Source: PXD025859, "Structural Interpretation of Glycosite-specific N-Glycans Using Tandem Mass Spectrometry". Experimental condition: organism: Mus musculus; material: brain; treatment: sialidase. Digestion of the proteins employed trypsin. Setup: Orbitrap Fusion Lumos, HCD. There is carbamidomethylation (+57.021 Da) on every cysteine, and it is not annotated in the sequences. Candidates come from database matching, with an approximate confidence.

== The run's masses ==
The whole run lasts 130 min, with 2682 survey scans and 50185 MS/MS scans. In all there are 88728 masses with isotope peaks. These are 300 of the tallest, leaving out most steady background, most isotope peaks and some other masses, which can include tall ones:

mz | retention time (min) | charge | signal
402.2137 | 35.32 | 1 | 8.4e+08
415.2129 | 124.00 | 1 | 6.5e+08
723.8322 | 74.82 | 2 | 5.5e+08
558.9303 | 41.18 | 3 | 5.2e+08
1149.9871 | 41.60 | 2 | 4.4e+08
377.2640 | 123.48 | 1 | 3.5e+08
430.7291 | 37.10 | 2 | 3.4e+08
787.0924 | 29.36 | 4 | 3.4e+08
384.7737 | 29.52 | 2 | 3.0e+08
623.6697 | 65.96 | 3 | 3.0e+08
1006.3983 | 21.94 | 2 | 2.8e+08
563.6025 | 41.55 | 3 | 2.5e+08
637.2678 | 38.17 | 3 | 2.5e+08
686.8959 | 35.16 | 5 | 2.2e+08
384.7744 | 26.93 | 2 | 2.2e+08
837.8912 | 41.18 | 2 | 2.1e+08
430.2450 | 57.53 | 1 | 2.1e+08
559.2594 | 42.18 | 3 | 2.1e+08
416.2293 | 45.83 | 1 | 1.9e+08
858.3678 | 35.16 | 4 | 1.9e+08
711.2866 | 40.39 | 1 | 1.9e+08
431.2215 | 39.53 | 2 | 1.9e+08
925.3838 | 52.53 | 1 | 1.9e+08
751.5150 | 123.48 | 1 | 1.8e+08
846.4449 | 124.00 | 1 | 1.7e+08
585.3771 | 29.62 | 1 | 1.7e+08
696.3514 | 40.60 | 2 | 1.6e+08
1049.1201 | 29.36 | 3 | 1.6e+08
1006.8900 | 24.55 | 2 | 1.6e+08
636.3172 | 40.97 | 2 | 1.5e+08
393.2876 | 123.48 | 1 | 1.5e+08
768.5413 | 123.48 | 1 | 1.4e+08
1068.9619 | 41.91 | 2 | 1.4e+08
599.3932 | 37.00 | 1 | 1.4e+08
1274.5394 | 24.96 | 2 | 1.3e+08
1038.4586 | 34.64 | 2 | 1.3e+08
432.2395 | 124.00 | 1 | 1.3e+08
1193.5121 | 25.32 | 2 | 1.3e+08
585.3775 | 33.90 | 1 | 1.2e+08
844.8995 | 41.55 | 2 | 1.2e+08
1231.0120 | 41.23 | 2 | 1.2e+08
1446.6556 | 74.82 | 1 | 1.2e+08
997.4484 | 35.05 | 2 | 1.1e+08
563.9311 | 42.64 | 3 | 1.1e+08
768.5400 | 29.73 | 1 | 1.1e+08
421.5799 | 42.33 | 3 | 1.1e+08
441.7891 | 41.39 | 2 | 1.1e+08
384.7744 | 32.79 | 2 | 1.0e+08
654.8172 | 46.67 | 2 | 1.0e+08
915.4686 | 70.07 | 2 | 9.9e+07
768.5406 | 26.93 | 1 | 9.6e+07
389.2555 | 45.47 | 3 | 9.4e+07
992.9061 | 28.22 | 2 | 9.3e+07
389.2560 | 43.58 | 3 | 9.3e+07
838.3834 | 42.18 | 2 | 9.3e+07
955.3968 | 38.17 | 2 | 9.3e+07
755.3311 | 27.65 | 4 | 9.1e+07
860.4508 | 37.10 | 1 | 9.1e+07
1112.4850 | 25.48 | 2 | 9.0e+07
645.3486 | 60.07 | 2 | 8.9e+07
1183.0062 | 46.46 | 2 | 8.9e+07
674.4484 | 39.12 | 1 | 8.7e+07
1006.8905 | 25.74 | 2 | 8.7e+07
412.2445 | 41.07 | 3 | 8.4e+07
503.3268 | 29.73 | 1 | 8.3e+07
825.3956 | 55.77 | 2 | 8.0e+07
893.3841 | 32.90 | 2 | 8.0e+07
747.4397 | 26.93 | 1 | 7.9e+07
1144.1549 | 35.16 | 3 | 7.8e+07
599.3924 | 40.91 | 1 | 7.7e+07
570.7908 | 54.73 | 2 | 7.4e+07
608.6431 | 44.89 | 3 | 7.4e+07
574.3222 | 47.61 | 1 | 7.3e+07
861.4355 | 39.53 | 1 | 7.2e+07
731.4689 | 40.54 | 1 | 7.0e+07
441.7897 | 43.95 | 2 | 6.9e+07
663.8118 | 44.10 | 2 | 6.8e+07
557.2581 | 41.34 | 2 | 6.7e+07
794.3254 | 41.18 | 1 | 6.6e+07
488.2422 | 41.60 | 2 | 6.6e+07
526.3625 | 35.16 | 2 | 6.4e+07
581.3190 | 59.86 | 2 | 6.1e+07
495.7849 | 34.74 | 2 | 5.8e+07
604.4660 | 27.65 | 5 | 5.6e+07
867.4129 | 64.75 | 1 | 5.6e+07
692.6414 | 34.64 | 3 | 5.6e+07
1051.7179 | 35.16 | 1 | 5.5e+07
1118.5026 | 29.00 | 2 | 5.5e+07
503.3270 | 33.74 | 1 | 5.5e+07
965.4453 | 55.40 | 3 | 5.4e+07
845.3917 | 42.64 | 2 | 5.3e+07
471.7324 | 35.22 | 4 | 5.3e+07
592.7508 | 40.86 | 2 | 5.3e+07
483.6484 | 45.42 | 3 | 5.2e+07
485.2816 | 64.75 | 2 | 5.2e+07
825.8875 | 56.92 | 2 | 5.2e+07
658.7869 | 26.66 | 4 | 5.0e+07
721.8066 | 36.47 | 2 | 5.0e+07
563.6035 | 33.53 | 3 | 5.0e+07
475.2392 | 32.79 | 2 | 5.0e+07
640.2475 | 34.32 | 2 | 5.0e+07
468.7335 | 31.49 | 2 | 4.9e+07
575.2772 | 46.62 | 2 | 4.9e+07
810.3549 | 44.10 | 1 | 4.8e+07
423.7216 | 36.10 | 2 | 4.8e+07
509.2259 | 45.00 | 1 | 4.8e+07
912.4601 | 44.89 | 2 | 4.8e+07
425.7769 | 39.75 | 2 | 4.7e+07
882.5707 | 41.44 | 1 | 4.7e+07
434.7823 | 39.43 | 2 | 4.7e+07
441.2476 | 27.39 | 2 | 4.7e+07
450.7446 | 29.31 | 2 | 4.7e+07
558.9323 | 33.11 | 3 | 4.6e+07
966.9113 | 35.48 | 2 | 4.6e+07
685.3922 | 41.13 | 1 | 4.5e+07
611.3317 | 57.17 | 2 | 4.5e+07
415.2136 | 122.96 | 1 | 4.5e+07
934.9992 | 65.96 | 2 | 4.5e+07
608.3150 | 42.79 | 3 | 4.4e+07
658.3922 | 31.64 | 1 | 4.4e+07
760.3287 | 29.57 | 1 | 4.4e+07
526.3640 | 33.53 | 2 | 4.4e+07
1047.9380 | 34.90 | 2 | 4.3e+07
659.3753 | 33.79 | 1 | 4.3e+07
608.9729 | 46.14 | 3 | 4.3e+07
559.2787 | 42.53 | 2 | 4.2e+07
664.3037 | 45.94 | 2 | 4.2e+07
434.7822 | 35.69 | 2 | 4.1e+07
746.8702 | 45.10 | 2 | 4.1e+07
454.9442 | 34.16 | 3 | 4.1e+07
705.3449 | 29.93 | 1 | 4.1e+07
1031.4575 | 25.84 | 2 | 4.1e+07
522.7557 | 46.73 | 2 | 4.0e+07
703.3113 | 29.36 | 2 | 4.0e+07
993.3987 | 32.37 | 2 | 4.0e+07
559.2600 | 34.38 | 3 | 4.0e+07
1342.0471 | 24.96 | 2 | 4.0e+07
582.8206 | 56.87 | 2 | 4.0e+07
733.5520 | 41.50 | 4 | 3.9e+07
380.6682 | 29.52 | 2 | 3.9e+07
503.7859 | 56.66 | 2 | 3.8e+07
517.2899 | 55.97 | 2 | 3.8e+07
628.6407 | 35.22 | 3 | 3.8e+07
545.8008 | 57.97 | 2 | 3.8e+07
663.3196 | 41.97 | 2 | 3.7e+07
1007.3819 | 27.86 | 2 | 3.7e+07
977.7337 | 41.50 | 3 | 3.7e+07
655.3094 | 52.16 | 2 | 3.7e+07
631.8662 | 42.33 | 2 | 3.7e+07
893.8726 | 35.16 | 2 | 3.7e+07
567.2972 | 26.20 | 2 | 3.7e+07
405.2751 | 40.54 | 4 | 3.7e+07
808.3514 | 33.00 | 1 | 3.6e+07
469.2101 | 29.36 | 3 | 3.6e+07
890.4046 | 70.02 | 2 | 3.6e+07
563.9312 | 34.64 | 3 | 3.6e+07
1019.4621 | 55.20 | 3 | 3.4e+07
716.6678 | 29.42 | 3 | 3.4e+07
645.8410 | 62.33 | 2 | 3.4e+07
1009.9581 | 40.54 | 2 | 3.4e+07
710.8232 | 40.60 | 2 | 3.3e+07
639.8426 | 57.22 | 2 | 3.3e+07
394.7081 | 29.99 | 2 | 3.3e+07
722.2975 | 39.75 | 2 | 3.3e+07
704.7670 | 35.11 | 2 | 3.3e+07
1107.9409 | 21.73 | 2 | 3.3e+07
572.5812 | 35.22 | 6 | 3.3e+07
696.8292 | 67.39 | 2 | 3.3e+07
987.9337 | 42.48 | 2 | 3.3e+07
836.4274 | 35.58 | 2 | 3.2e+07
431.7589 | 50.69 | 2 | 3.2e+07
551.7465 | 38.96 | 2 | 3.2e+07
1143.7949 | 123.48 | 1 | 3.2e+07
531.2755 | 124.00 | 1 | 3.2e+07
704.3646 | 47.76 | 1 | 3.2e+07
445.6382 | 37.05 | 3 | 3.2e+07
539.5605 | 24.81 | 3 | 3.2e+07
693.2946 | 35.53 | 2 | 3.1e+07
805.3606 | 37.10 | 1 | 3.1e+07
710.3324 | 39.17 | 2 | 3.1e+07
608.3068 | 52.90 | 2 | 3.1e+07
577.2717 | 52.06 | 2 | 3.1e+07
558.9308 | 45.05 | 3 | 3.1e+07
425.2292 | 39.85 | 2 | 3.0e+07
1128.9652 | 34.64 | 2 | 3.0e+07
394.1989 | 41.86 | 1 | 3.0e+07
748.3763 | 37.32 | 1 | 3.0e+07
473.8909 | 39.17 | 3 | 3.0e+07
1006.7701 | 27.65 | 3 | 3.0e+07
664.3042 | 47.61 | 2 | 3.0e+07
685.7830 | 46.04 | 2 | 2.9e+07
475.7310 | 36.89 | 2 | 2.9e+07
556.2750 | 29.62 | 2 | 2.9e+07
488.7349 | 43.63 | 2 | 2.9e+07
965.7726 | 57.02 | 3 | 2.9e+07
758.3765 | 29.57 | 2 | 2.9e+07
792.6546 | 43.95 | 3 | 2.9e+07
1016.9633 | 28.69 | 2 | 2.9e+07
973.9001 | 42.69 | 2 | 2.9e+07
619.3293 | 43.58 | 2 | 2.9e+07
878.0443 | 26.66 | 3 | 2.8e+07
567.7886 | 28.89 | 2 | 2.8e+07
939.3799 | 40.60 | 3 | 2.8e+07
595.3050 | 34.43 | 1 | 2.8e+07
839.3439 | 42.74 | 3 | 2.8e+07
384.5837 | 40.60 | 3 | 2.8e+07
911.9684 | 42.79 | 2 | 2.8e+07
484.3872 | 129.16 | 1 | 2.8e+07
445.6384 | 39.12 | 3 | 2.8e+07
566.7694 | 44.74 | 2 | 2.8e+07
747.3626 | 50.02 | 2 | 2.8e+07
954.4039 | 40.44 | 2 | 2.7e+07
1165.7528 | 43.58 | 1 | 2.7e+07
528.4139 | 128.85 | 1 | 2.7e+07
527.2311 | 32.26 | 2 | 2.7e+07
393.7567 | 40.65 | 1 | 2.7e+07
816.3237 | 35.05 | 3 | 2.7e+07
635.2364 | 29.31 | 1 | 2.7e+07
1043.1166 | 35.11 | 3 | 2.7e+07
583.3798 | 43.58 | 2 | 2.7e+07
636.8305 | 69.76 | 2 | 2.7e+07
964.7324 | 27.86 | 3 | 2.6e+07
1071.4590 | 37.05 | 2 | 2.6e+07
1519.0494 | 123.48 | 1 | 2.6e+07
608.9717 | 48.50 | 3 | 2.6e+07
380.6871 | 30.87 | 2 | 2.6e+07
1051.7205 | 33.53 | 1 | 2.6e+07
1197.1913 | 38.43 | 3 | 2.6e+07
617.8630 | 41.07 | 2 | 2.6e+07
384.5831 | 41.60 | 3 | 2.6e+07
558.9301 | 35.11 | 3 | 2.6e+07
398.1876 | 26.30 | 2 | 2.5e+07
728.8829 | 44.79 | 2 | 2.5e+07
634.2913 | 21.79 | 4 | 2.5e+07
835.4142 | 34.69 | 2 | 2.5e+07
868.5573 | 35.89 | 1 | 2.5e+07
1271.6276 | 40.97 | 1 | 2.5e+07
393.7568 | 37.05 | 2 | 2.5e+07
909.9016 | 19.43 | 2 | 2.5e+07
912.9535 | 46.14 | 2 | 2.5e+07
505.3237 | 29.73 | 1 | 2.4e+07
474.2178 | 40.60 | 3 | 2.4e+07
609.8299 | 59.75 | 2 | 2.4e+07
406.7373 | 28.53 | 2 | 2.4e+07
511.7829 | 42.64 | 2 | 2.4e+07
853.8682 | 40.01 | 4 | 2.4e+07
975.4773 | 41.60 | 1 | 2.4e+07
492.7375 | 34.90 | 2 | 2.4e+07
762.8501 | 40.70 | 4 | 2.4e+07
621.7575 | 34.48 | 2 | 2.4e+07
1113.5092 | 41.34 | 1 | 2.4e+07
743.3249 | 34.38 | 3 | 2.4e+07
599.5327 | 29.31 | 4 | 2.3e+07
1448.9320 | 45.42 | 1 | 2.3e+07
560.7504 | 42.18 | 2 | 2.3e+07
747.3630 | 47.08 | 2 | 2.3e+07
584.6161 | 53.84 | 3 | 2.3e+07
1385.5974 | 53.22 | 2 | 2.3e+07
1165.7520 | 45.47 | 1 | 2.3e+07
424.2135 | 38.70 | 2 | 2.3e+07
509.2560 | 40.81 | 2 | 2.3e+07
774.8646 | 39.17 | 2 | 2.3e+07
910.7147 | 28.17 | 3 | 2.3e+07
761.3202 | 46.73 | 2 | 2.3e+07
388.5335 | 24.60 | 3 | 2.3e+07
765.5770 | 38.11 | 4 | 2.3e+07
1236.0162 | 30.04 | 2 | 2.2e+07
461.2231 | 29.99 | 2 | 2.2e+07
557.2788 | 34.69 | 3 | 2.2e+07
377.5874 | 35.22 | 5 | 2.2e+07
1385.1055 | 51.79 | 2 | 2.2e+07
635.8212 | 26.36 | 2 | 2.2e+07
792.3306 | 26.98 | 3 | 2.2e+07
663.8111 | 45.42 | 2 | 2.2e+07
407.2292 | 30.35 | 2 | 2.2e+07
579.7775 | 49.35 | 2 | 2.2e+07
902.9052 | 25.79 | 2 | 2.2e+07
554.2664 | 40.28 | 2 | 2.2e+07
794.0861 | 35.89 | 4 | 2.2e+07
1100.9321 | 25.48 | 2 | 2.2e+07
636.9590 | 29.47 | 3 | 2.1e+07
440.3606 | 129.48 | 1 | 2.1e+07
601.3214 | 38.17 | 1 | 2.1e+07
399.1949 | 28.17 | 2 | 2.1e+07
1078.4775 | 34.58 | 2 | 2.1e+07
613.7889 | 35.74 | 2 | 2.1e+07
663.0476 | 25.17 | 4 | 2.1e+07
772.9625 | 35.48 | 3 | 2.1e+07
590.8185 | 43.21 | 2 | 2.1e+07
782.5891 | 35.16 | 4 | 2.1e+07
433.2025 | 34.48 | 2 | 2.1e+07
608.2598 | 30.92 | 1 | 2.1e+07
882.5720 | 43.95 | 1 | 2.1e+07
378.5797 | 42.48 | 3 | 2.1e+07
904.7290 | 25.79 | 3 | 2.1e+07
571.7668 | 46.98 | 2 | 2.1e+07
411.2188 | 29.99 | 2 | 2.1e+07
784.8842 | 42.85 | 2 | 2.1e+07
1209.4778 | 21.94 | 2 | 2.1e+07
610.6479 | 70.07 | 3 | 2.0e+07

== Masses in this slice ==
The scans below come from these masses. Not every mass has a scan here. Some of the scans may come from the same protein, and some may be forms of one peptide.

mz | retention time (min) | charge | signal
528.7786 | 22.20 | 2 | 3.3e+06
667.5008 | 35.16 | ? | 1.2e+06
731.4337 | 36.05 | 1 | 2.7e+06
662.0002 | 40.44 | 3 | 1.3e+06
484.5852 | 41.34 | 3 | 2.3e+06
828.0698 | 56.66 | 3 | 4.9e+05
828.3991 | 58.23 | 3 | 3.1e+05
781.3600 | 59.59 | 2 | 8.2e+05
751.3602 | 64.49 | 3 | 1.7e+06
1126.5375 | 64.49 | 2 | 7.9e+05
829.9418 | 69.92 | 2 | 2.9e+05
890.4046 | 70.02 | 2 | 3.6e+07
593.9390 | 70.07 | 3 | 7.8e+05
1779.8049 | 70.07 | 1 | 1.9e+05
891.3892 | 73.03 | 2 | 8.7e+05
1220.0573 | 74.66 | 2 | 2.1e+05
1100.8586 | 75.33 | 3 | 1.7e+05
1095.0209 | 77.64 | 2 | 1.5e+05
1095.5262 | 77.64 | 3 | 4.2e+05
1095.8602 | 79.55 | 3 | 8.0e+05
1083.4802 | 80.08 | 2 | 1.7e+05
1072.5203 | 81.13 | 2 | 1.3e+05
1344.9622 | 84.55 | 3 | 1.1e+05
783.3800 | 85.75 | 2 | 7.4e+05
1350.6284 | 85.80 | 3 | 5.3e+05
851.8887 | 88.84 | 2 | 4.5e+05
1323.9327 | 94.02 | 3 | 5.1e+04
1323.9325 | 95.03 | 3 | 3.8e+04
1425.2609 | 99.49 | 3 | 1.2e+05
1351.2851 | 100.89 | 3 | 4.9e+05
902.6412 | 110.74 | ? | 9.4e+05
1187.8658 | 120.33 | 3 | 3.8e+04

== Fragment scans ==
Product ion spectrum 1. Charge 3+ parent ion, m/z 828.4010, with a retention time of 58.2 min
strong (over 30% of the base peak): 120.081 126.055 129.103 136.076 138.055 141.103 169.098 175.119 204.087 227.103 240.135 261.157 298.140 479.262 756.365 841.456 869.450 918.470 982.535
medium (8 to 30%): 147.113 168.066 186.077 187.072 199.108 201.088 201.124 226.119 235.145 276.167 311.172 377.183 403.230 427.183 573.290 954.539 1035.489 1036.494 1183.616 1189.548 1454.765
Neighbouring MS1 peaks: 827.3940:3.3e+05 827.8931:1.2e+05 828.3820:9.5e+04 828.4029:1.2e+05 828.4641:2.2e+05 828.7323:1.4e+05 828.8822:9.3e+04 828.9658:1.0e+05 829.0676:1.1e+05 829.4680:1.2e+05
Assignments: 147.11 is y1 +K; 403.23 is y4 +GQA; 756.37 is b7; 869.45 is b8 +I; 982.54 is b9 +I; 129.10 is y1-H2O; 201.12 is y2-NH3; 841.46 is a8; 954.54 is a9; 120.08 is immonium F; 136.08 is immonium Y
Putative peptide: TSRPENAIIYSN(+0.98)NEDFQVGQAK with an M+1 precursor, toss-up / TSRPENAIIYSN(+0.98)NEDFQ(+0.98)VGQAK, long shot / TSRPENAIIYSNN(+0.98)EDFQ(+0.98)VGQAK, long shot / TSRPENAIIYSN(+0.98)N(+0.98)EDFQVGQAK, long shot
From: Transketolase (Tkt, P40142), if the peptide is right

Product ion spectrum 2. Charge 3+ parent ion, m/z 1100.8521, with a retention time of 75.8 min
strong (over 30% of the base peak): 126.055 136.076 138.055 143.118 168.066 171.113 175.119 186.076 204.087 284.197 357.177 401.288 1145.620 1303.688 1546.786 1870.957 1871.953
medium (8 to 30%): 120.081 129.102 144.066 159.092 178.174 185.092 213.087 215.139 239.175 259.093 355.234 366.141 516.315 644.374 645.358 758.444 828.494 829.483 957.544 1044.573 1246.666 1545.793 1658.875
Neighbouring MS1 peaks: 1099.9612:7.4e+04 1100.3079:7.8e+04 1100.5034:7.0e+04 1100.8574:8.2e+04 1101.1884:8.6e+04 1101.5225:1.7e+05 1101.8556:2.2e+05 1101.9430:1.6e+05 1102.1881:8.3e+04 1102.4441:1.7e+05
Assignments: 175.12 is y1 +R; 401.29 is y3 +II; 516.32 is y4 +D; 644.37 is y5 +Q; 828.49 is y7 +AI; 957.54 is y8 +E; 1044.57 is y9 +S; 1145.62 is y10 +T; 1246.67 is y11 +T; 1303.69 is y12 +G; 1545.79 is y15 +GGQ; 1658.88 is y16 +I; 1870.96 is y18 +PD; 171.11 is b2 +AV; 284.20 is b3 +L; 355.23 is b4 +A; 143.12 is a2; 185.09 is internal-PD-CO; 213.09 is internal-PD; 357.18 is internal-IQD; 1546.79 is y15 13C; 1871.95 is y18 13C
Putative peptide: AVLASM(+15.99)DNENMHTPDIGGQGTTSEAIQDIIR, toss-up / AVLASMDNENM(+15.99)HTPDIGGQGTTSEAIQDIIR, toss-up
From: Isocitrate dehydrogenase [NAD] subunit gamma, mitochondrial (IDH3G, Q58CP0, Bos taurus)

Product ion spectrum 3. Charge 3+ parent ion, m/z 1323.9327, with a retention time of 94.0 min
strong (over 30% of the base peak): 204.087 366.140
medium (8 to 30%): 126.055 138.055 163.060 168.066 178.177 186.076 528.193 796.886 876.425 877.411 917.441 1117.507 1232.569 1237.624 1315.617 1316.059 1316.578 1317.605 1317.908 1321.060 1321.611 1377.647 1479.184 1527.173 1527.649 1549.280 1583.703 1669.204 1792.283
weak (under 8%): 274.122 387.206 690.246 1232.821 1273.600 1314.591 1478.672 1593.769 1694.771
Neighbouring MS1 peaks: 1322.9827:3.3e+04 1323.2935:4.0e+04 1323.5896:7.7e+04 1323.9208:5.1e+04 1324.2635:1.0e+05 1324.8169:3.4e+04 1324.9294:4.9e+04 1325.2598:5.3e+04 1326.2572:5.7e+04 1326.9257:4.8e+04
Assignments: 1527.17 is y28++; 1583.70 is y29++ +I; 1792.28 is y33++; 274.12 is b3 +MAA; 387.21 is b4 +I; 917.44 is b9; 1317.91 is parent-H2O+++
Putative peptide: MAAISESNIN(+0.98)LCGSHCGVSIGEDGPSQ(+0.98)MALEDLAMFR, long shot / MAAISESNIN(+0.98)LCGSHCGVSIGEDGPSQMALEDLAMFR with an M+1 precursor, long shot
From: Transketolase (Tkt, P40142), if the peptide is right

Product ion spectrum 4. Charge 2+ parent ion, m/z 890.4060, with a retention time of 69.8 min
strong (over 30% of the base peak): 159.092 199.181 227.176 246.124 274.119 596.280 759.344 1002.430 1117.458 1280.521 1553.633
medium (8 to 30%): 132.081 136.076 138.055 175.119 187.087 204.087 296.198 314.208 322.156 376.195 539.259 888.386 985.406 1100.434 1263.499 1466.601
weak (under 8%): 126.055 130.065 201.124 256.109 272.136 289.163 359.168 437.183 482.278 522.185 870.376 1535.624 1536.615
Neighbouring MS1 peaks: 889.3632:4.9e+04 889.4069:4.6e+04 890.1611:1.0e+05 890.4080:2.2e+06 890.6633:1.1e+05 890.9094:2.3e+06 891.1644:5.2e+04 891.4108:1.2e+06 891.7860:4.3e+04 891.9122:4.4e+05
Assignments: 175.12 is y1 +R; 289.16 is y2 +N; 376.20 is y3 +S; 539.26 is y4 +Y; 596.28 is y5 +G; 759.34 is y6 +Y; 888.39 is y7 +E; 1002.43 is y8 +N; 1117.46 is y9 +D; 1280.52 is y10 +Y; 1466.60 is y11 +W; 1553.63 is y12 +S; 227.18 is b2 +LI; 314.21 is b3 +S; 272.14 is y2-NH3; 359.17 is y3-NH3; 870.38 is y7-H2O; 985.41 is y8-NH3; 1100.43 is y9-NH3; 1263.50 is y10-NH3; 1535.62 is y12-H2O; 1536.62 is y12-NH3; 296.20 is b3-H2O; 482.28 is b4-H2O; 199.18 is a2; 201.12 is internal-IS; 246.12 is internal-SW-CO; 256.11 is internal-SW-H2O; 274.12 is internal-SW; 437.18 is internal-SWY; 522.19 is internal-YDNE; 136.08 is immonium Y; 159.09 is immonium W
Putative peptide: LISWYDNEYGYSNR, near certain
From: Glyceraldehyde-3-phosphate dehydrogenase (Gapdh, P16858) (or a close relative)

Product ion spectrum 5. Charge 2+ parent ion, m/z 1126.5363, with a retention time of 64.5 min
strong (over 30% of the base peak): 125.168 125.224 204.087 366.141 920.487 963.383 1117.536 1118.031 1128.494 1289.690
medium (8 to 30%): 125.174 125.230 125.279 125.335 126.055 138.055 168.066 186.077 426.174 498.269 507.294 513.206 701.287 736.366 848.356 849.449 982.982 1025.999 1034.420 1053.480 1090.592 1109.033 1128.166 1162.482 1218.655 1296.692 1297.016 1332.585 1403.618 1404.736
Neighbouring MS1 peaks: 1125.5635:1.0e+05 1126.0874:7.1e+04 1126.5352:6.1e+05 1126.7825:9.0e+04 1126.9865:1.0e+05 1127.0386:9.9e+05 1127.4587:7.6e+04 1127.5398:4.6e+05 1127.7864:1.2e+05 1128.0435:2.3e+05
Assignments: 507.29 is y4; 736.37 is y6 +ND; 849.45 is y7 +L; 920.49 is y8 +A; 1090.59 is y10 +GI; 1218.66 is y12 +GA; 1289.69 is y13 +A; 1026.00 is y20++; 426.17 is b4; 513.21 is b5 +S; 701.29 is b7 +ST; 848.36 is b8 +F; 963.38 is b9 +D; 1034.42 is b10 +A; 1162.48 is b12 +GA; 1332.59 is b14 +GI; 1403.62 is b15 +A; 1053.48 is b21++; 1117.54 is parent-H2O++; 1118.03 is parent-NH3++
Putative peptide: SNSHSSTFDAGAGIALNDNFVK, near certain
From: Glyceraldehyde-3-phosphate dehydrogenase (Gapdh, P16858)

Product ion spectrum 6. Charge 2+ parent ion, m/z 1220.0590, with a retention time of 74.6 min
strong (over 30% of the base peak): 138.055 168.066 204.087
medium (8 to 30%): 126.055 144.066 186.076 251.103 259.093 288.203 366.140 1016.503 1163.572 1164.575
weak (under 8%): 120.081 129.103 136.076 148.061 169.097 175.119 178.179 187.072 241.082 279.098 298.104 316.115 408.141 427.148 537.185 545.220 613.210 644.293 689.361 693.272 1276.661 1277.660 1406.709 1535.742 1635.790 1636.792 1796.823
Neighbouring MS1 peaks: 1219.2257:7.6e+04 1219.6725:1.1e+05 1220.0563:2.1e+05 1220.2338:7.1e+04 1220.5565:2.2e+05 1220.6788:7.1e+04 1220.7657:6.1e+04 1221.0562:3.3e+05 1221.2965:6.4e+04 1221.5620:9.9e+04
Assignments: 175.12 is y1 +R; 288.20 is y2 +L; 689.36 is y7; 1016.50 is y10 +PTE; 1163.57 is y11 +F; 1276.66 is y12 +I; 1635.79 is y15 +TEE; 644.29 is b6; 120.08 is immonium F; 1164.58 is y11 13C; 1277.66 is y12 13C; 1636.79 is y15 13C
Putative peptide: VDSDNLCTEEIFPTEGAGTDLR, very likely
From: NADH-ubiquinone oxidoreductase 75 kDa subunit, mitochondrial (Ndufs1, Q91VD9)

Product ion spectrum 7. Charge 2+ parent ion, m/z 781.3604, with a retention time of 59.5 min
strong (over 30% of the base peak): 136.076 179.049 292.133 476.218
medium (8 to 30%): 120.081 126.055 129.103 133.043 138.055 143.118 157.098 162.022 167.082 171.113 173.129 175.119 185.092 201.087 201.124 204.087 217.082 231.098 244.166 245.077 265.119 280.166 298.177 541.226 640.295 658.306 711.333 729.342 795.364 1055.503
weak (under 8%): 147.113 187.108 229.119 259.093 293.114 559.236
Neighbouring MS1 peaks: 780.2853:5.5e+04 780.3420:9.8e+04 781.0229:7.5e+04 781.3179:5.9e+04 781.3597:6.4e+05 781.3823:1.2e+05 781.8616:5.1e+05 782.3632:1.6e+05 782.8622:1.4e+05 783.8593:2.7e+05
Assignments: 179.05 is y1 +C; 292.13 is y2 +I; 476.22 is y4 +PS; 171.11 is b2 +AV; 658.31 is b7; 729.34 is b8 +A; 640.30 is b7-H2O; 711.33 is b8-H2O; 143.12 is a2; 244.17 is a3; 280.17 is internal-PSI-H2O; 298.18 is internal-PSI; 133.04 is immonium C(cam)
Putative peptide: AVTEGAQ(+0.98)AVEEPSIC, very likely
From: NADH-ubiquinone oxidoreductase 75 kDa subunit, mitochondrial (Ndufs1, Q91VD9)

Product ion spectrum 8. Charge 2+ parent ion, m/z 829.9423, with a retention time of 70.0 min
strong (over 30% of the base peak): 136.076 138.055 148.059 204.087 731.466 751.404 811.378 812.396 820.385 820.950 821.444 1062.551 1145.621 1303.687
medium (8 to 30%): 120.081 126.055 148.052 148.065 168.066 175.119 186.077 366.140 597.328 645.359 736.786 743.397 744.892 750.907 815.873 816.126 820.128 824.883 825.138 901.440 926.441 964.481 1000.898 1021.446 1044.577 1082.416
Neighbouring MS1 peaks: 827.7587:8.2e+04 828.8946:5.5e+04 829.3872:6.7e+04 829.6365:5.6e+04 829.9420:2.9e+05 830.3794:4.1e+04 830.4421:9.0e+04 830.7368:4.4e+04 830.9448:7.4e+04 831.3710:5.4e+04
Assignments: 175.12 is y1 +R; 1044.58 is y9; 1145.62 is y10 +T; 1303.69 is y12 +GT; 744.89 is y14++ +GQ; 820.95 is parent-H2O++; 821.44 is parent-H2O++ 13C
Putative peptide: IGGQGTTSEAIQDIIR, likely
From: Isocitrate dehydrogenase [NAD] subunit gamma, mitochondrial (IDH3G, Q58CP0, Bos taurus), if the peptide is right

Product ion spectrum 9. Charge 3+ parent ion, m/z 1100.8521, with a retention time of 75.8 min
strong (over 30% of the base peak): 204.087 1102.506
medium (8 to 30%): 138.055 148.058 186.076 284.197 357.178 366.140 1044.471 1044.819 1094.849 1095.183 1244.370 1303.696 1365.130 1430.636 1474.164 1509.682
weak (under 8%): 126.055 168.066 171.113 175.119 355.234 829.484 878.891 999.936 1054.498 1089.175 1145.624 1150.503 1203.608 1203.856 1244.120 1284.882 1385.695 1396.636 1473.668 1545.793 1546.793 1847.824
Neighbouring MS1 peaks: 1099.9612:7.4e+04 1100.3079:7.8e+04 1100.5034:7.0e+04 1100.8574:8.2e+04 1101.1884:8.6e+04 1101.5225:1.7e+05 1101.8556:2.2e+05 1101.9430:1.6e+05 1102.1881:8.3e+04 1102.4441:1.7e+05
Assignments: 175.12 is y1 +R; 1145.62 is y10; 1303.70 is y12 +GT; 1545.79 is y15 +GGQ; 1473.67 is y27++; 171.11 is b2 +AV; 284.20 is b3 +L; 355.23 is b4 +A; 1094.85 is parent-H2O+++; 1095.18 is parent-NH3+++; 357.18 is internal-IQD; 1474.16 is y27++ 13C; 1546.79 is y15 13C
Putative peptide: AVLASM(+15.99)DNENMHTPDIGGQGTTSEAIQDIIR, long shot / AVLASMDNENM(+15.99)HTPDIGGQGTTSEAIQDIIR, long shot
From: Isocitrate dehydrogenase [NAD] subunit gamma, mitochondrial (IDH3G, Q58CP0, Bos taurus), if the peptide is right

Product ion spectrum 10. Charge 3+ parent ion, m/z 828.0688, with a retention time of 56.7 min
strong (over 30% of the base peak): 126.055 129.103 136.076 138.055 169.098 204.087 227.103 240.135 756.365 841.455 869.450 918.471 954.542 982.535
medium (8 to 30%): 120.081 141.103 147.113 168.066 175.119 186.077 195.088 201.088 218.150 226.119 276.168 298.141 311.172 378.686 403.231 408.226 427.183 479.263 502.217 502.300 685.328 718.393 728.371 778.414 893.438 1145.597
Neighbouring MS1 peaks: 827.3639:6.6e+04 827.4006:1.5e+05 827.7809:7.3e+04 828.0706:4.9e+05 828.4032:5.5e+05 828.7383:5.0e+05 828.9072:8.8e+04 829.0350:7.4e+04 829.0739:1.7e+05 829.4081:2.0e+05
Assignments: 147.11 is y1 +K; 218.15 is y2 +A; 403.23 is y4 +GQ; 502.30 is y5 +V; 778.41 is y7 +FQ(+0.98); 893.44 is y8 +D; 685.33 is b6; 756.37 is b7 +A; 378.69 is b7++; 869.45 is b8 +I; 982.54 is b9 +I; 1145.60 is b10 +Y; 129.10 is y1-H2O; 728.37 is a7; 841.46 is a8; 954.54 is a9; 120.08 is immonium F; 136.08 is immonium Y
Putative peptide: TSRPENAIIYSNNEDFQ(+0.98)VGQAK, very likely
From: Transketolase (Tkt, P40142)

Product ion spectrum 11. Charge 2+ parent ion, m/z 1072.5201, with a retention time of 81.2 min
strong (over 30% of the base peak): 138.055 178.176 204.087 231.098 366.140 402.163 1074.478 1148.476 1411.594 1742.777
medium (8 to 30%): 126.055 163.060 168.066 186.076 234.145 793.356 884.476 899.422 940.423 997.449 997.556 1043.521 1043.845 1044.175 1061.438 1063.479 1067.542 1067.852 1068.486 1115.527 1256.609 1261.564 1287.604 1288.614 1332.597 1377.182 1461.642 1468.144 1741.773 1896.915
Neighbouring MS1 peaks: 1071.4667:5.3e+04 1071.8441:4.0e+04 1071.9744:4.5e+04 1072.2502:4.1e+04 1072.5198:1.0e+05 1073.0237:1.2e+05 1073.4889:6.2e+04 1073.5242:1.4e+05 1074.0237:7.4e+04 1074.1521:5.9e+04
Assignments: 234.15 is y2 +SK; 1115.53 is y9; 1896.92 is y17-H2O
Putative peptide: QTTVANSQQAYQ(+0.98)EAFEISK, long shot
From: 14-3-3 protein beta/alpha (YWHAB, Q5ZLQ6, Gallus gallus), if the peptide is right

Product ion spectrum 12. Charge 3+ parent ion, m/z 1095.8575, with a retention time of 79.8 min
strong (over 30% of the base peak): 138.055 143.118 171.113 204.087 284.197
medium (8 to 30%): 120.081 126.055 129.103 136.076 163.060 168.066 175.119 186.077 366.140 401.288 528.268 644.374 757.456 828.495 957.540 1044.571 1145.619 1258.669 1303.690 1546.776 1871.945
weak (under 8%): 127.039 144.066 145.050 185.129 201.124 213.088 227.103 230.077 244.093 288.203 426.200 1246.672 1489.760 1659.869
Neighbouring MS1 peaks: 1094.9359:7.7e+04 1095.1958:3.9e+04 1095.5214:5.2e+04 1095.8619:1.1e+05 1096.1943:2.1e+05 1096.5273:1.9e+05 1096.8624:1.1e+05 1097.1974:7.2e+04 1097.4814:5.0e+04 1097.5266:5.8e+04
Assignments: 175.12 is y1 +R; 288.20 is y2 +I; 401.29 is y3 +I; 644.37 is y5 +QD; 757.46 is y6 +I; 828.50 is y7 +A; 957.54 is y8 +E; 1044.57 is y9 +S; 1145.62 is y10 +T; 1246.67 is y11 +T; 1303.69 is y12 +G; 1489.76 is y14 +GQ(+0.98); 1546.78 is y15 +G; 1659.87 is y16 +I; 1871.95 is y18 +PD; 171.11 is b2 +AV; 284.20 is b3 +L; 143.12 is a2; 185.13 is internal-LA; 213.09 is internal-PD; 230.08 is internal-DN; 244.09 is internal-NE
Putative peptide: AVLASMDNENMHTPDIGGQ(+0.98)GTTSEAIQDIIR, very likely
From: Isocitrate dehydrogenase [NAD] subunit gamma, mitochondrial (IDH3G, Q58CP0, Bos taurus)

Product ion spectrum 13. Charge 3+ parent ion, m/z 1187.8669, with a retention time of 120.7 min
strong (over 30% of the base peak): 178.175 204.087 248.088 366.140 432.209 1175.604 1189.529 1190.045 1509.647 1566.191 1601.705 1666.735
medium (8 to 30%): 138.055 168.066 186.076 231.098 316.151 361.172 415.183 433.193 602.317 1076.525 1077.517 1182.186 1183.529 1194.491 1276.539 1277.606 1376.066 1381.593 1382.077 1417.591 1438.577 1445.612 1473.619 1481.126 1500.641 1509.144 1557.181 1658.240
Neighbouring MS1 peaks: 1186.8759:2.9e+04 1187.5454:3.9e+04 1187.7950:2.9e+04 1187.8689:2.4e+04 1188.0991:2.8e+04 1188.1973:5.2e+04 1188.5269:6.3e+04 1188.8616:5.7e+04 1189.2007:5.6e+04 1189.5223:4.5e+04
Assignments: 248.09 is y2 +ND; 361.17 is y3 +L; 432.21 is y4 +A; 602.32 is y6 +GI; 1076.53 is b10; 1175.60 is b11 +V; 1509.14 is b29++; 415.18 is y4-NH3; 1666.74 is b15-H2O; 1500.64 is b29-NH3++; 1557.18 is b30-NH3++; 1182.19 is parent-NH3+++; 1509.65 is b29++ 13C
Putative peptide: GILGYTEDQVVSCDFNSNSHSSTFDAGAGIALND, toss-up
From: Glyceraldehyde-3-phosphate dehydrogenase (Gapdh, P16858), if the peptide is right

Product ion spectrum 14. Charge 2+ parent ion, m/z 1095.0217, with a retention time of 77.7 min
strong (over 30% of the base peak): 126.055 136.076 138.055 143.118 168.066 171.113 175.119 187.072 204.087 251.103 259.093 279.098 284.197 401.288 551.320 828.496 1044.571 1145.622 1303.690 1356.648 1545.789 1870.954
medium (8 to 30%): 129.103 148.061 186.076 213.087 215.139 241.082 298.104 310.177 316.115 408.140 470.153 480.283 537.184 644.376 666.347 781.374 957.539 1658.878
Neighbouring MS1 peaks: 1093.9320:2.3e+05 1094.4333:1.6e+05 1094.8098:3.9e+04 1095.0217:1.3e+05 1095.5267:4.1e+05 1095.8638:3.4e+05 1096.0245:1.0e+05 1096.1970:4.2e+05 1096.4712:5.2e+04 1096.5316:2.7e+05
Compared with scan 12, this peptide measures about 1096.52 Da lighter. Shared peaks include scan 12's y1, y3, y5, y7, y8, y9, y10 and y12.
Assignments: 175.12 is y1 +R; 401.29 is y3 +II; 644.38 is y5 +QD; 828.50 is y7 +AI; 957.54 is y8 +E; 1044.57 is y9 +S; 1145.62 is y10 +T; 1303.69 is y12 +GT; 1545.79 is y15 +GGQ; 1658.88 is y16 +I; 1870.95 is y18 +PD
Putative peptide: HT(+79.97)PDIGGQGTTSEAIQDIIR, near certain
From: Isocitrate dehydrogenase [NAD] subunit gamma, mitochondrial (IDH3G, Q58CP0, Bos taurus)

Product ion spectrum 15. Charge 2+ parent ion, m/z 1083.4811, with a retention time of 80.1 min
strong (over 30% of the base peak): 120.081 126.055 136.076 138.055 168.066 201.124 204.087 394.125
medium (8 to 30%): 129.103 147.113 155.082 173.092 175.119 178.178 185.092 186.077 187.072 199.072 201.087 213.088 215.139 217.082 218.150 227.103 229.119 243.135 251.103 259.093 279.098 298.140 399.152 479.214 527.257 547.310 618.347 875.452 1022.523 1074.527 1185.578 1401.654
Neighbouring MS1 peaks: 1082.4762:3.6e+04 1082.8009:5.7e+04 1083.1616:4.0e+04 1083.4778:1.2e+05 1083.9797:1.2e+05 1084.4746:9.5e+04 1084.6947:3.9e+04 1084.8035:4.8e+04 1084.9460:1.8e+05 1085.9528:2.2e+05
Assignments: 147.11 is y1 +K; 218.15 is y2 +A; 547.31 is y5 +SEL; 618.35 is y6 +A; 875.45 is y8 +Q(+0.98)Q; 1022.52 is y9 +F; 1185.58 is y10 +Y; 1401.65 is y12 +TN(+0.98); 279.10 is b2 +YD; 394.13 is b3 +D; 129.10 is y1-H2O; 201.12 is y2-NH3; 251.10 is a2; 120.08 is immonium F; 136.08 is immonium Y
Putative peptide: YDDIEETN(+0.98)YFQ(+0.98)QASELAK, toss-up / YDDIEETN(+0.98)YFQQ(+0.98)ASELAK, toss-up
From: NADH-ubiquinone oxidoreductase 75 kDa subunit, mitochondrial (Ndufs1, Q91VD9)

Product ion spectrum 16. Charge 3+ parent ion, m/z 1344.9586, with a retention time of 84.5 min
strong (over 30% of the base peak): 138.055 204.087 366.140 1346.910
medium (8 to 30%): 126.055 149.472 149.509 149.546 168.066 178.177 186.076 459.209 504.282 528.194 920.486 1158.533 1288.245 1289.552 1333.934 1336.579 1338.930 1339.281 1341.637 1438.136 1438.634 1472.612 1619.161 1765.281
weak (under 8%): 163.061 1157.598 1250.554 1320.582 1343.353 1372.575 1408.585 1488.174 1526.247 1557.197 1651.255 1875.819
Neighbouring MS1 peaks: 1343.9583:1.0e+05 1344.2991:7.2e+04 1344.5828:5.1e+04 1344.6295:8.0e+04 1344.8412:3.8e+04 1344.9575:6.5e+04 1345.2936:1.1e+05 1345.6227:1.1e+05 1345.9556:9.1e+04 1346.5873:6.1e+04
Assignments: 920.49 is y8; 1438.14 is y27++; 1765.28 is y33++; 1250.55 is y35+++ +GY; 1288.25 is y36+++ +L; 504.28 is b5; 1372.58 is b25++; 1339.28 is parent-NH3+++; 1438.63 is y27++ 13C
Putative peptide: GILGYTEDQ(-17.03)VVSCDFNSNSHSSTFDAGAGIALNDNFVK, long shot / GILGYTEDQVVSCDFN(-17.03)SNSHSSTFDAGAGIALNDNFVK, long shot / GILGYTEDQVVSCDFNSN(-17.03)SHSSTFDAGAGIALNDNFVK, long shot
From: Glyceraldehyde-3-phosphate dehydrogenase (Gapdh, P16858), if the peptide is right

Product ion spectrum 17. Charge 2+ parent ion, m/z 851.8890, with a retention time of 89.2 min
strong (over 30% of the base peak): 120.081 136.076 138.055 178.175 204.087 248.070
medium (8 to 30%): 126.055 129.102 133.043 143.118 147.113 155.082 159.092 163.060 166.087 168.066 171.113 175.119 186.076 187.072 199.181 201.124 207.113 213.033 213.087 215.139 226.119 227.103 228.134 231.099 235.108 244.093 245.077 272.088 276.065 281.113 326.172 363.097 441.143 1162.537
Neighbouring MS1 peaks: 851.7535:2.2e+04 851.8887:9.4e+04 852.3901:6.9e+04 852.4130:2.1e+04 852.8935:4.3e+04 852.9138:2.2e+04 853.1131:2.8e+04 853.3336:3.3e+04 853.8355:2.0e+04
Assignments: 166.09 is y1 +F; 281.11 is y2 +D; 441.14 is y3 +C; 171.11 is b2 +GI; 143.12 is a2; 363.10 is internal-SCD; 120.08 is immonium F; 133.04 is immonium C(cam); 136.08 is immonium Y
Putative peptide: GILGYTEDQVVSCDF, likely
From: Glyceraldehyde-3-phosphate dehydrogenase (Gapdh, P16858), if the peptide is right

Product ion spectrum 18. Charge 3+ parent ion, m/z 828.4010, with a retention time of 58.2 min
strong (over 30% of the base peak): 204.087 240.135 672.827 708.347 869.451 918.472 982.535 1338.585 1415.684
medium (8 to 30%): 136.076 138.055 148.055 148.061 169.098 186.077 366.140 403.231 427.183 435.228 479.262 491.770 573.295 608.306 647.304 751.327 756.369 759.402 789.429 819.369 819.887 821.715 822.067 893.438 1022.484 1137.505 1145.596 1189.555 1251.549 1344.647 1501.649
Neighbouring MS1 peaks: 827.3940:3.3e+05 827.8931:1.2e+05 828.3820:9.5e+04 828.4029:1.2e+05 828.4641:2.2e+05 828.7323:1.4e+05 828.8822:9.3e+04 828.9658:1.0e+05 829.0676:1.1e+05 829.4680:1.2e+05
Relative to scan 10, this peptide measures about 1.00 Da heavier. The peaks in common include scan 10's b7, b8, b9, b10, y4 and y8.
Assignments: 403.23 is y4; 893.44 is y8; 1022.48 is y9 +E; 1137.51 is y10 +N(+0.98); 1251.55 is y11 +N; 1338.59 is y12 +S; 1501.65 is y13 +Y; 751.33 is y13++; 756.37 is b7; 869.45 is b8 +I; 435.23 is b8++; 982.54 is b9 +I; 491.77 is b9++; 1145.60 is b10 +Y; 608.31 is b11-NH3++; 136.08 is immonium Y
Putative peptide: TSRPENAIIYSNN(+0.98)EDFQ(+0.98)VGQAK, likely / TSRPENAIIYSN(+0.98)NEDFQ(+0.98)VGQAK, long shot
From: Transketolase (Tkt, P40142)

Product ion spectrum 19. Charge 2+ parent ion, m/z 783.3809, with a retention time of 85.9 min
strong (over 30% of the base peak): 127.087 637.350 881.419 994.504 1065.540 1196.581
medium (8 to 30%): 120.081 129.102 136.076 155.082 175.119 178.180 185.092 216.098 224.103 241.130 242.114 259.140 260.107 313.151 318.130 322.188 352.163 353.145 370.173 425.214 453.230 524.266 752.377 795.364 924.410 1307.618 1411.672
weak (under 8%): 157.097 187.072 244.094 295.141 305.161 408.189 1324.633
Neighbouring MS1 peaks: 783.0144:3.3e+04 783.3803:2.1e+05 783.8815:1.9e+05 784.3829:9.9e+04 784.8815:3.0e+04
Assignments: 175.12 is y1 +R; 322.19 is y2 +F; 453.23 is y3 +M; 524.27 is y4 +A; 637.35 is y5 +L; 752.38 is y6 +D; 881.42 is y7 +E; 994.50 is y8 +L; 1065.54 is y9 +A; 1196.58 is y10 +M; 1324.63 is y11 +Q; 1411.67 is y12 +S; 155.08 is b2 +GP; 242.11 is b3 +S; 370.17 is b4 +Q; 305.16 is y2-NH3; 1307.62 is y11-NH3; 224.10 is b3-H2O; 352.16 is b4-H2O; 353.15 is b4-NH3; 127.09 is a2; 157.10 is internal-PS-CO; 185.09 is internal-PS; 216.10 is internal-SQ; 260.11 is internal-QM; 295.14 is internal-PSQ-H2O; 313.15 is internal-PSQ; 120.08 is immonium F
Putative peptide: GPSQMALEDLAMFR, near certain
From: Transketolase (Tkt, P40142) (or a close relative)

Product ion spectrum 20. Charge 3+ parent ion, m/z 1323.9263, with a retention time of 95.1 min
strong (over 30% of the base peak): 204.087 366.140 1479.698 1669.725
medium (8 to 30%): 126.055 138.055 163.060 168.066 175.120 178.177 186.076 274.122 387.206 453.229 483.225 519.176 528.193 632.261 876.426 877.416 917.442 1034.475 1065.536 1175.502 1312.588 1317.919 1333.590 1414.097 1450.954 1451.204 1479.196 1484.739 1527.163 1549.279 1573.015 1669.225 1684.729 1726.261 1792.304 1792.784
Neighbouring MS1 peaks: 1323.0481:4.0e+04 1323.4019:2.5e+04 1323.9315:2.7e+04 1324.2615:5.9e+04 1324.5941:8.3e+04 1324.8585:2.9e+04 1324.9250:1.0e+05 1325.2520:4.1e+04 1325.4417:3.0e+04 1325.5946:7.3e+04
Assignments: 175.12 is y1 +R; 453.23 is y3 +MF; 1065.54 is y9; 1034.48 is y19++; 1527.16 is y28++; 274.12 is b3 +MAA; 387.21 is b4 +I; 917.44 is b9; 1792.78 is y16-H2O; 1317.92 is parent-H2O+++
Putative peptide: MAAISESNIN(+0.98)LCGSHCGVSIGEDGPSQ(+0.98)MALEDLAMFR, long shot
From: Transketolase (Tkt, P40142), if the peptide is right

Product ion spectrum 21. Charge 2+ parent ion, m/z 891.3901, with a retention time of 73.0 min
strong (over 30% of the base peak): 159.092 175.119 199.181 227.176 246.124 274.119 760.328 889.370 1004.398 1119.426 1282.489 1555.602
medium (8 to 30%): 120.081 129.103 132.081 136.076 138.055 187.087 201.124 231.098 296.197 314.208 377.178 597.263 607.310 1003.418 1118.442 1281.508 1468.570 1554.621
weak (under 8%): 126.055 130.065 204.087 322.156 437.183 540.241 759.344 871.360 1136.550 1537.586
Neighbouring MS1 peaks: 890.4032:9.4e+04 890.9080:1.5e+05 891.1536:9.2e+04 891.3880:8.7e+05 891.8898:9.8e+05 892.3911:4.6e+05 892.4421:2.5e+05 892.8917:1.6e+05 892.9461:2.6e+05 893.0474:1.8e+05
Relative to scan 4, the neutral mass is about 1.97 Da heavier. Recurring here: that scan's b2, b3 and y1. Moved by the same mass: that scan's y8 to 1004.40, y9 to 1119.43, y10 to 1282.49, y11 to 1468.57, y12 to 1555.60.
Assignments: 175.12 is y1 +R; 377.18 is y3 +SN(+0.98); 540.24 is y4 +Y; 597.26 is y5 +G; 760.33 is y6 +Y; 889.37 is y7 +E; 1004.40 is y8 +N(+0.98); 1119.43 is y9 +D; 1282.49 is y10 +Y; 1468.57 is y11 +W; 1555.60 is y12 +S; 227.18 is b2 +LI; 314.21 is b3 +S; 871.36 is y7-H2O; 1537.59 is y12-H2O; 296.20 is b3-H2O; 199.18 is a2; 201.12 is internal-IS; 246.12 is internal-SW-CO; 274.12 is internal-SW; 437.18 is internal-SWY; 136.08 is immonium Y; 159.09 is immonium W
Putative peptide: LISWYDN(+0.98)EYGYSN(+0.98)R, near certain
From: Glyceraldehyde-3-phosphate dehydrogenase (Gapdh, P16858) (or a close relative)

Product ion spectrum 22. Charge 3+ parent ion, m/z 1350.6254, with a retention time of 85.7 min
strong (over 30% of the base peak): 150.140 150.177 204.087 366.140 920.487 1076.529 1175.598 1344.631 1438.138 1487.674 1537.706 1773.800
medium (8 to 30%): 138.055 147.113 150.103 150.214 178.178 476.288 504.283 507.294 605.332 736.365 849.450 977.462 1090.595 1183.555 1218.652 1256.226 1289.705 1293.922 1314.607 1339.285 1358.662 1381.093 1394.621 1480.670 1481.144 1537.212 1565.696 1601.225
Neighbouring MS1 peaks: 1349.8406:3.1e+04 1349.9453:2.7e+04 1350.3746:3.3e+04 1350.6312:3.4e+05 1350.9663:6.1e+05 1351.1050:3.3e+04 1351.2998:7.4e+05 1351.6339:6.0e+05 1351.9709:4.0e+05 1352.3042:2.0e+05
Compared with scan 5, the neutral mass is about 1797.80 Da heavier. The peaks in common include scan 5's y4, y6, y7, y8, y10 and y12.
Assignments: 147.11 is y1 +K; 507.29 is y4 +NFV; 736.37 is y6 +ND; 849.45 is y7 +L; 920.49 is y8 +A; 1090.60 is y10 +GI; 1218.65 is y12 +GA; 1183.56 is y23++; 1314.61 is y25++ +DF; 1394.62 is y26++ +C; 1438.14 is y27++ +S; 1487.67 is y28++ +V; 1537.21 is y29++ +V; 1773.80 is y33++; 1256.23 is y35+++ +GY; 1293.92 is y36+++ +L; 504.28 is b5; 605.33 is b6 +T; 977.46 is b9 +EDQ; 1076.53 is b10 +V; 1175.60 is b11 +V; 1381.09 is b25++; 1565.70 is b30++; 1601.23 is b31++ +A; 476.29 is a5; 1344.63 is parent-H2O+++; 1537.71 is y29++ 13C
Putative peptide: GILGYTEDQVVSCDFNSNSHSSTFDAGAGIALNDNFVK, very likely
From: Glyceraldehyde-3-phosphate dehydrogenase (Gapdh, P16858)

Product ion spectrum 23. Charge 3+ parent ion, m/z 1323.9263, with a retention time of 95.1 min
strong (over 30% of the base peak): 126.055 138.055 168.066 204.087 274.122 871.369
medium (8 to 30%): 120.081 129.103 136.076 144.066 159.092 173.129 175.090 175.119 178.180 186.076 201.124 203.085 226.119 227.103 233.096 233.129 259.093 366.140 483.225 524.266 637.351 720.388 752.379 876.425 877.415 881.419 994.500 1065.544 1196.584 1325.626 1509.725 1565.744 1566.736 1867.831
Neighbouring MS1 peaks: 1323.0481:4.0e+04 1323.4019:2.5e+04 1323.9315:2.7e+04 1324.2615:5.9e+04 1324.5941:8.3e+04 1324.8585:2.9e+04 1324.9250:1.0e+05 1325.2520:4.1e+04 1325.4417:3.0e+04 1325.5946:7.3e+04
Assignments: 175.12 is y1 +R; 524.27 is y4 +AMF; 637.35 is y5 +L; 752.38 is y6 +D; 881.42 is y7 +E; 994.50 is y8 +L; 1065.54 is y9 +A; 1196.58 is y10 +M; 1325.63 is y11 +Q(+0.98); 1509.73 is y13 +PS; 1566.74 is y14 +G; 1867.83 is y17 +GED; 203.09 is b2 +MA; 274.12 is b3 +A; 175.09 is a2; 120.08 is immonium F
Putative peptide: MAAISESNIN(+0.98)LCGSHCGVSIGEDGPSQ(+0.98)MALEDLAMFR, long shot / MAAISESN(+0.98)INLCGSHCGVSIGEDGPSQ(+0.98)MALEDLAMFR, long shot / MAAISESNINLCGSHCGVSIGEDGPSQ(+0.98)MALEDLAMFR with an M+1 precursor, long shot
From: Transketolase (Tkt, P40142), if the peptide is right

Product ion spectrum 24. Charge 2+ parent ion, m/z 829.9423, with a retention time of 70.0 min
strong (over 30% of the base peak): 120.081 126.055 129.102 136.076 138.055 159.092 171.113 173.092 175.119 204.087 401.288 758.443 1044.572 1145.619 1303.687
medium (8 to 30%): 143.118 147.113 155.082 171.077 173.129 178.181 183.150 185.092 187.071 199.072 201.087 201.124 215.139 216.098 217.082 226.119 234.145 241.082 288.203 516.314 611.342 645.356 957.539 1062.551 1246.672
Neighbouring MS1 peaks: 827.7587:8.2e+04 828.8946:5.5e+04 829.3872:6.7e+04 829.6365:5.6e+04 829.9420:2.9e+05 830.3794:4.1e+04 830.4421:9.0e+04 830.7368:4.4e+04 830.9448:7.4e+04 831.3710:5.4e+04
Relative to scan 14, this peptide measures about 530.16 Da lighter. The peaks in common include scan 14's y1, y3, y8, y9, y10 and y12.
Assignments: 175.12 is y1 +R; 288.20 is y2 +I; 401.29 is y3 +I; 516.31 is y4 +D; 957.54 is y8; 1044.57 is y9 +S; 1145.62 is y10 +T; 1246.67 is y11 +T; 1303.69 is y12 +G; 171.11 is b2 +IG; 143.12 is a2
Putative peptide: IGGQGTTSEAIQDIIR, near certain
From: Isocitrate dehydrogenase [NAD] subunit gamma, mitochondrial (IDH3G, Q58CP0, Bos taurus)

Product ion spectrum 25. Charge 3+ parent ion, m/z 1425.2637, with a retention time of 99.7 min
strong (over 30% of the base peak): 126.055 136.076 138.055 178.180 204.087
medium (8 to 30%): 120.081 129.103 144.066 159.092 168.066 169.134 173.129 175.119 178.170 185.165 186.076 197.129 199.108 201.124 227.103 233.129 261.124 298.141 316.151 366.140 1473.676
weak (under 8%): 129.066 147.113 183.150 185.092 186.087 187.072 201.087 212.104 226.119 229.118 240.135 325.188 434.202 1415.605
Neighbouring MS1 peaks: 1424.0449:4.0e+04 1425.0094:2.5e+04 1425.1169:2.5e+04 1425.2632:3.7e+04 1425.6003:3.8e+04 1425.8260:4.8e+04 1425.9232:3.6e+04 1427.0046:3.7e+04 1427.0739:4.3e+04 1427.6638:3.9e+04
Assignments: no assignments
Putative peptide: no reliable match

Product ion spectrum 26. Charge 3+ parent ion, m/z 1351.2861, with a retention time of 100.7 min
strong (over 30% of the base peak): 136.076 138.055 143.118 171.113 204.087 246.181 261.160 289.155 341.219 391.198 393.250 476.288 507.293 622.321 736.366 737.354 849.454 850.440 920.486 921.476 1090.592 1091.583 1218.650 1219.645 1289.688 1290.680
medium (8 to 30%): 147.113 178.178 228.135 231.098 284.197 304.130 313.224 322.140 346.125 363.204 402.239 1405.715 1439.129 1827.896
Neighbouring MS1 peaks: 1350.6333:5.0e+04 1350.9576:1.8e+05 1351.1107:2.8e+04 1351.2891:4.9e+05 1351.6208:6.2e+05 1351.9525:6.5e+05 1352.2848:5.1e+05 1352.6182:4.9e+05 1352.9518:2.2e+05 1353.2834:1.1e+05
Assignments: 147.11 is y1 +K; 246.18 is y2 +V; 393.25 is y3 +F; 507.29 is y4 +N; 622.32 is y5 +D; 737.35 is y6 +N(+0.98); 850.44 is y7 +L; 921.48 is y8 +A; 1091.58 is y10 +GI; 1219.65 is y12 +GA; 1290.68 is y13 +A; 1405.72 is y14 +D; 1827.90 is y18; 1439.13 is y27++; 171.11 is b2 +GI; 284.20 is b3 +L; 341.22 is b4 +G; 143.12 is a2; 313.22 is a4; 228.14 is internal-QV; 231.10 is internal-TE; 304.13 is internal-GYT-H2O; 322.14 is internal-GYT; 346.13 is internal-TED; 136.08 is immonium Y
Putative peptide: GILGYTEDQVVSCDFNSN(+0.98)SHSSTFDAGAGIALN(+0.98)DNFVK, toss-up / GILGYTEDQVVSCDFN(+0.98)SNSHSSTFDAGAGIALN(+0.98)DNFVK, long shot / GILGYTEDQVVSCDFNSNSHSSTFDAGAGIALN(+0.98)DNFVK with an M+1 precursor, long shot
From: Glyceraldehyde-3-phosphate dehydrogenase (Gapdh, P16858), if the peptide is right

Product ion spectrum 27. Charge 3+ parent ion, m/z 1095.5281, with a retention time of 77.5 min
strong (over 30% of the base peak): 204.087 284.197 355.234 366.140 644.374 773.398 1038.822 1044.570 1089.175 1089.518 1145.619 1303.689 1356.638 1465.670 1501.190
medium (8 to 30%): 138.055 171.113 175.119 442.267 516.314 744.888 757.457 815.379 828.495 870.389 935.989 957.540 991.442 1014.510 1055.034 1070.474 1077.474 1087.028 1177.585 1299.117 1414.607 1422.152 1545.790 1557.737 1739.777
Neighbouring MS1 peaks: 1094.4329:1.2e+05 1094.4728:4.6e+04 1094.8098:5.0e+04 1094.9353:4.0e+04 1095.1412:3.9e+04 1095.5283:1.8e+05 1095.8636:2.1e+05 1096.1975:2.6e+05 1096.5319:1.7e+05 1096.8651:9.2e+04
Compared with scan 12, the neutral mass is about 0.99 Da lighter. Recurring here: scan 12's y1, y5, y6, y7, y8, y9, y10 and y12. Shifted by that mass: scan 12's y15 to 1545.79.
Assignments: 175.12 is y1 +R; 516.31 is y4 +DII; 644.37 is y5 +Q; 757.46 is y6 +I; 828.50 is y7 +A; 957.54 is y8 +E; 1044.57 is y9 +S; 1145.62 is y10 +T; 1303.69 is y12 +GT; 744.89 is y14++ +GQ; 1545.79 is y15 +G; 773.40 is y15++; 935.99 is y18++ +PDI; 1055.03 is y20++ +HT; 1177.59 is y22++ +NM; 1299.12 is y24++ +NE; 1356.64 is y25++ +D; 1422.15 is y26++ +M; 1465.67 is y27++ +S; 1501.19 is y28++ +A; 1557.74 is y29++ +L; 1038.82 is y29+++; 171.11 is b2 +AV; 284.20 is b3 +L; 355.23 is b4 +A; 442.27 is b5 +S; 1414.61 is b13; 1739.78 is b16 +PDI; 870.39 is b16++; 991.44 is b19++ +GGQ; 1070.47 is b21++ +GT; 1089.52 is parent-H2O+++
Putative peptide: AVLASMDNENMHTPDIGGQGTTSEAIQDIIR, near certain
From: Isocitrate dehydrogenase [NAD] subunit gamma, mitochondrial (IDH3G, Q58CP0, Bos taurus)

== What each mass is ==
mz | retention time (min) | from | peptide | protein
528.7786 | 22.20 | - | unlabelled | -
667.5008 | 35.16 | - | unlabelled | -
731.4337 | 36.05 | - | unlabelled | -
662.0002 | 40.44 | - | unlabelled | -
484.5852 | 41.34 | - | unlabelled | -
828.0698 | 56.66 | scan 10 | TSRPENAIIYSNNEDFQ(+0.98)VGQAK | Tkt
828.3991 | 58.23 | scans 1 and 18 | TSRPENAIIYSNN(+0.98)EDFQ(+0.98)VGQAK (site uncertain) | Tkt
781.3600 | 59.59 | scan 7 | AVTEGAQ(+0.98)AVEEPSIC | Ndufs1
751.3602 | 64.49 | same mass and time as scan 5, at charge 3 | SNSHSSTFDAGAGIALNDNFVK | Gapdh
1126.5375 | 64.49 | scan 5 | SNSHSSTFDAGAGIALNDNFVK | Gapdh
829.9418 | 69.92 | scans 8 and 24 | IGGQGTTSEAIQDIIR | IDH3G
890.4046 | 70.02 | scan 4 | LISWYDNEYGYSNR | Gapdh (or a close relative)
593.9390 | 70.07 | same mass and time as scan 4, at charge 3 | LISWYDNEYGYSNR | Gapdh (or a close relative)
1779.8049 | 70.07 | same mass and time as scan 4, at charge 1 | LISWYDNEYGYSNR | Gapdh (or a close relative)
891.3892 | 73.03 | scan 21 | LISWYDN(+0.98)EYGYSN(+0.98)R | Gapdh (or a close relative)
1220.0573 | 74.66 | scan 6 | VDSDNLCTEEIFPTEGAGTDLR | Ndufs1
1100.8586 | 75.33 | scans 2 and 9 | AVLASM(+15.99)DNENMHTPDIGGQGTTSEAIQDIIR (site uncertain) | IDH3G
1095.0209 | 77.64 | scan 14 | HT(+79.97)PDIGGQGTTSEAIQDIIR | IDH3G
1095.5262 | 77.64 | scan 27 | AVLASMDNENMHTPDIGGQGTTSEAIQDIIR | IDH3G
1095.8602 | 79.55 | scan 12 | AVLASMDNENMHTPDIGGQ(+0.98)GTTSEAIQDIIR | IDH3G
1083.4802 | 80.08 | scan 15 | YDDIEETN(+0.98)YFQ(+0.98)QASELAK (site uncertain) | Ndufs1
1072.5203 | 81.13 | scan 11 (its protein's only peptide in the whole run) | QTTVANSQQAYQ(+0.98)EAFEISK (only a guess) | YWHAB, if the peptide is right (rests on one peptide)
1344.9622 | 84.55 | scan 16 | GILGYTEDQ(-17.03)VVSCDFNSNSHSSTFDAGAGIALNDNFVK (only a guess) | Gapdh, if the peptide is right
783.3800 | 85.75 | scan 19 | GPSQMALEDLAMFR | Tkt (or a close relative)
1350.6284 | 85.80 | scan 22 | GILGYTEDQVVSCDFNSNSHSSTFDAGAGIALNDNFVK | Gapdh
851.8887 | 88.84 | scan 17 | GILGYTEDQVVSCDF (uncertain) | Gapdh, if the peptide is right
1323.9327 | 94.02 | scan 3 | MAAISESNIN(+0.98)LCGSHCGVSIGEDGPSQ(+0.98)MALEDLAMFR (only a guess) | Tkt, if the peptide is right
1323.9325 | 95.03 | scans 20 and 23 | MAAISESNIN(+0.98)LCGSHCGVSIGEDGPSQ(+0.98)MALEDLAMFR (only a guess) | Tkt, if the peptide is right
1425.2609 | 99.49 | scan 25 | unlabelled | -
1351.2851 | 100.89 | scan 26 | GILGYTEDQVVSCDFNSN(+0.98)SHSSTFDAGAGIALN(+0.98)DNFVK (only a guess) | Gapdh, if the peptide is right
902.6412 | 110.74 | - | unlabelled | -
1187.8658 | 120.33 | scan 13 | GILGYTEDQVVSCDFNSNSHSSTFDAGAGIALND (uncertain) | Gapdh, if the peptide is right

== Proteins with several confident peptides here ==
- Scans 2, 12, 14, 24 and 27: 3 peptides of Isocitrate dehydrogenase [NAD] subunit gamma, mitochondrial (IDH3G, Q58CP0, Bos taurus). These scans cover residues 350-380 of its 392 residues. Scans 8 and 9 may belong here too.
- Scans 4, 5, 21 and 22: 3 peptides of Glyceraldehyde-3-phosphate dehydrogenase (Gapdh, P16858). These scans cover residues 270-321 of its 333 residues. 1 of the peptides could also come from a close relative. Scans 13, 16, 17 and 26 may belong here too.
- Scans 6, 7 and 15: 3 peptides of NADH-ubiquinone oxidoreductase 75 kDa subunit, mitochondrial (Ndufs1, Q91VD9). These scans cover residues 361-382, 656-673 and 713-727 of its 727 residues.
- Scans 10, 18 and 19: 2 peptides of Transketolase (Tkt, P40142). These scans cover residues 425-438 and 472-493 of its 623 residues. 1 of the peptides could also come from a close relative. Scans 1, 3, 20 and 23 may belong here too.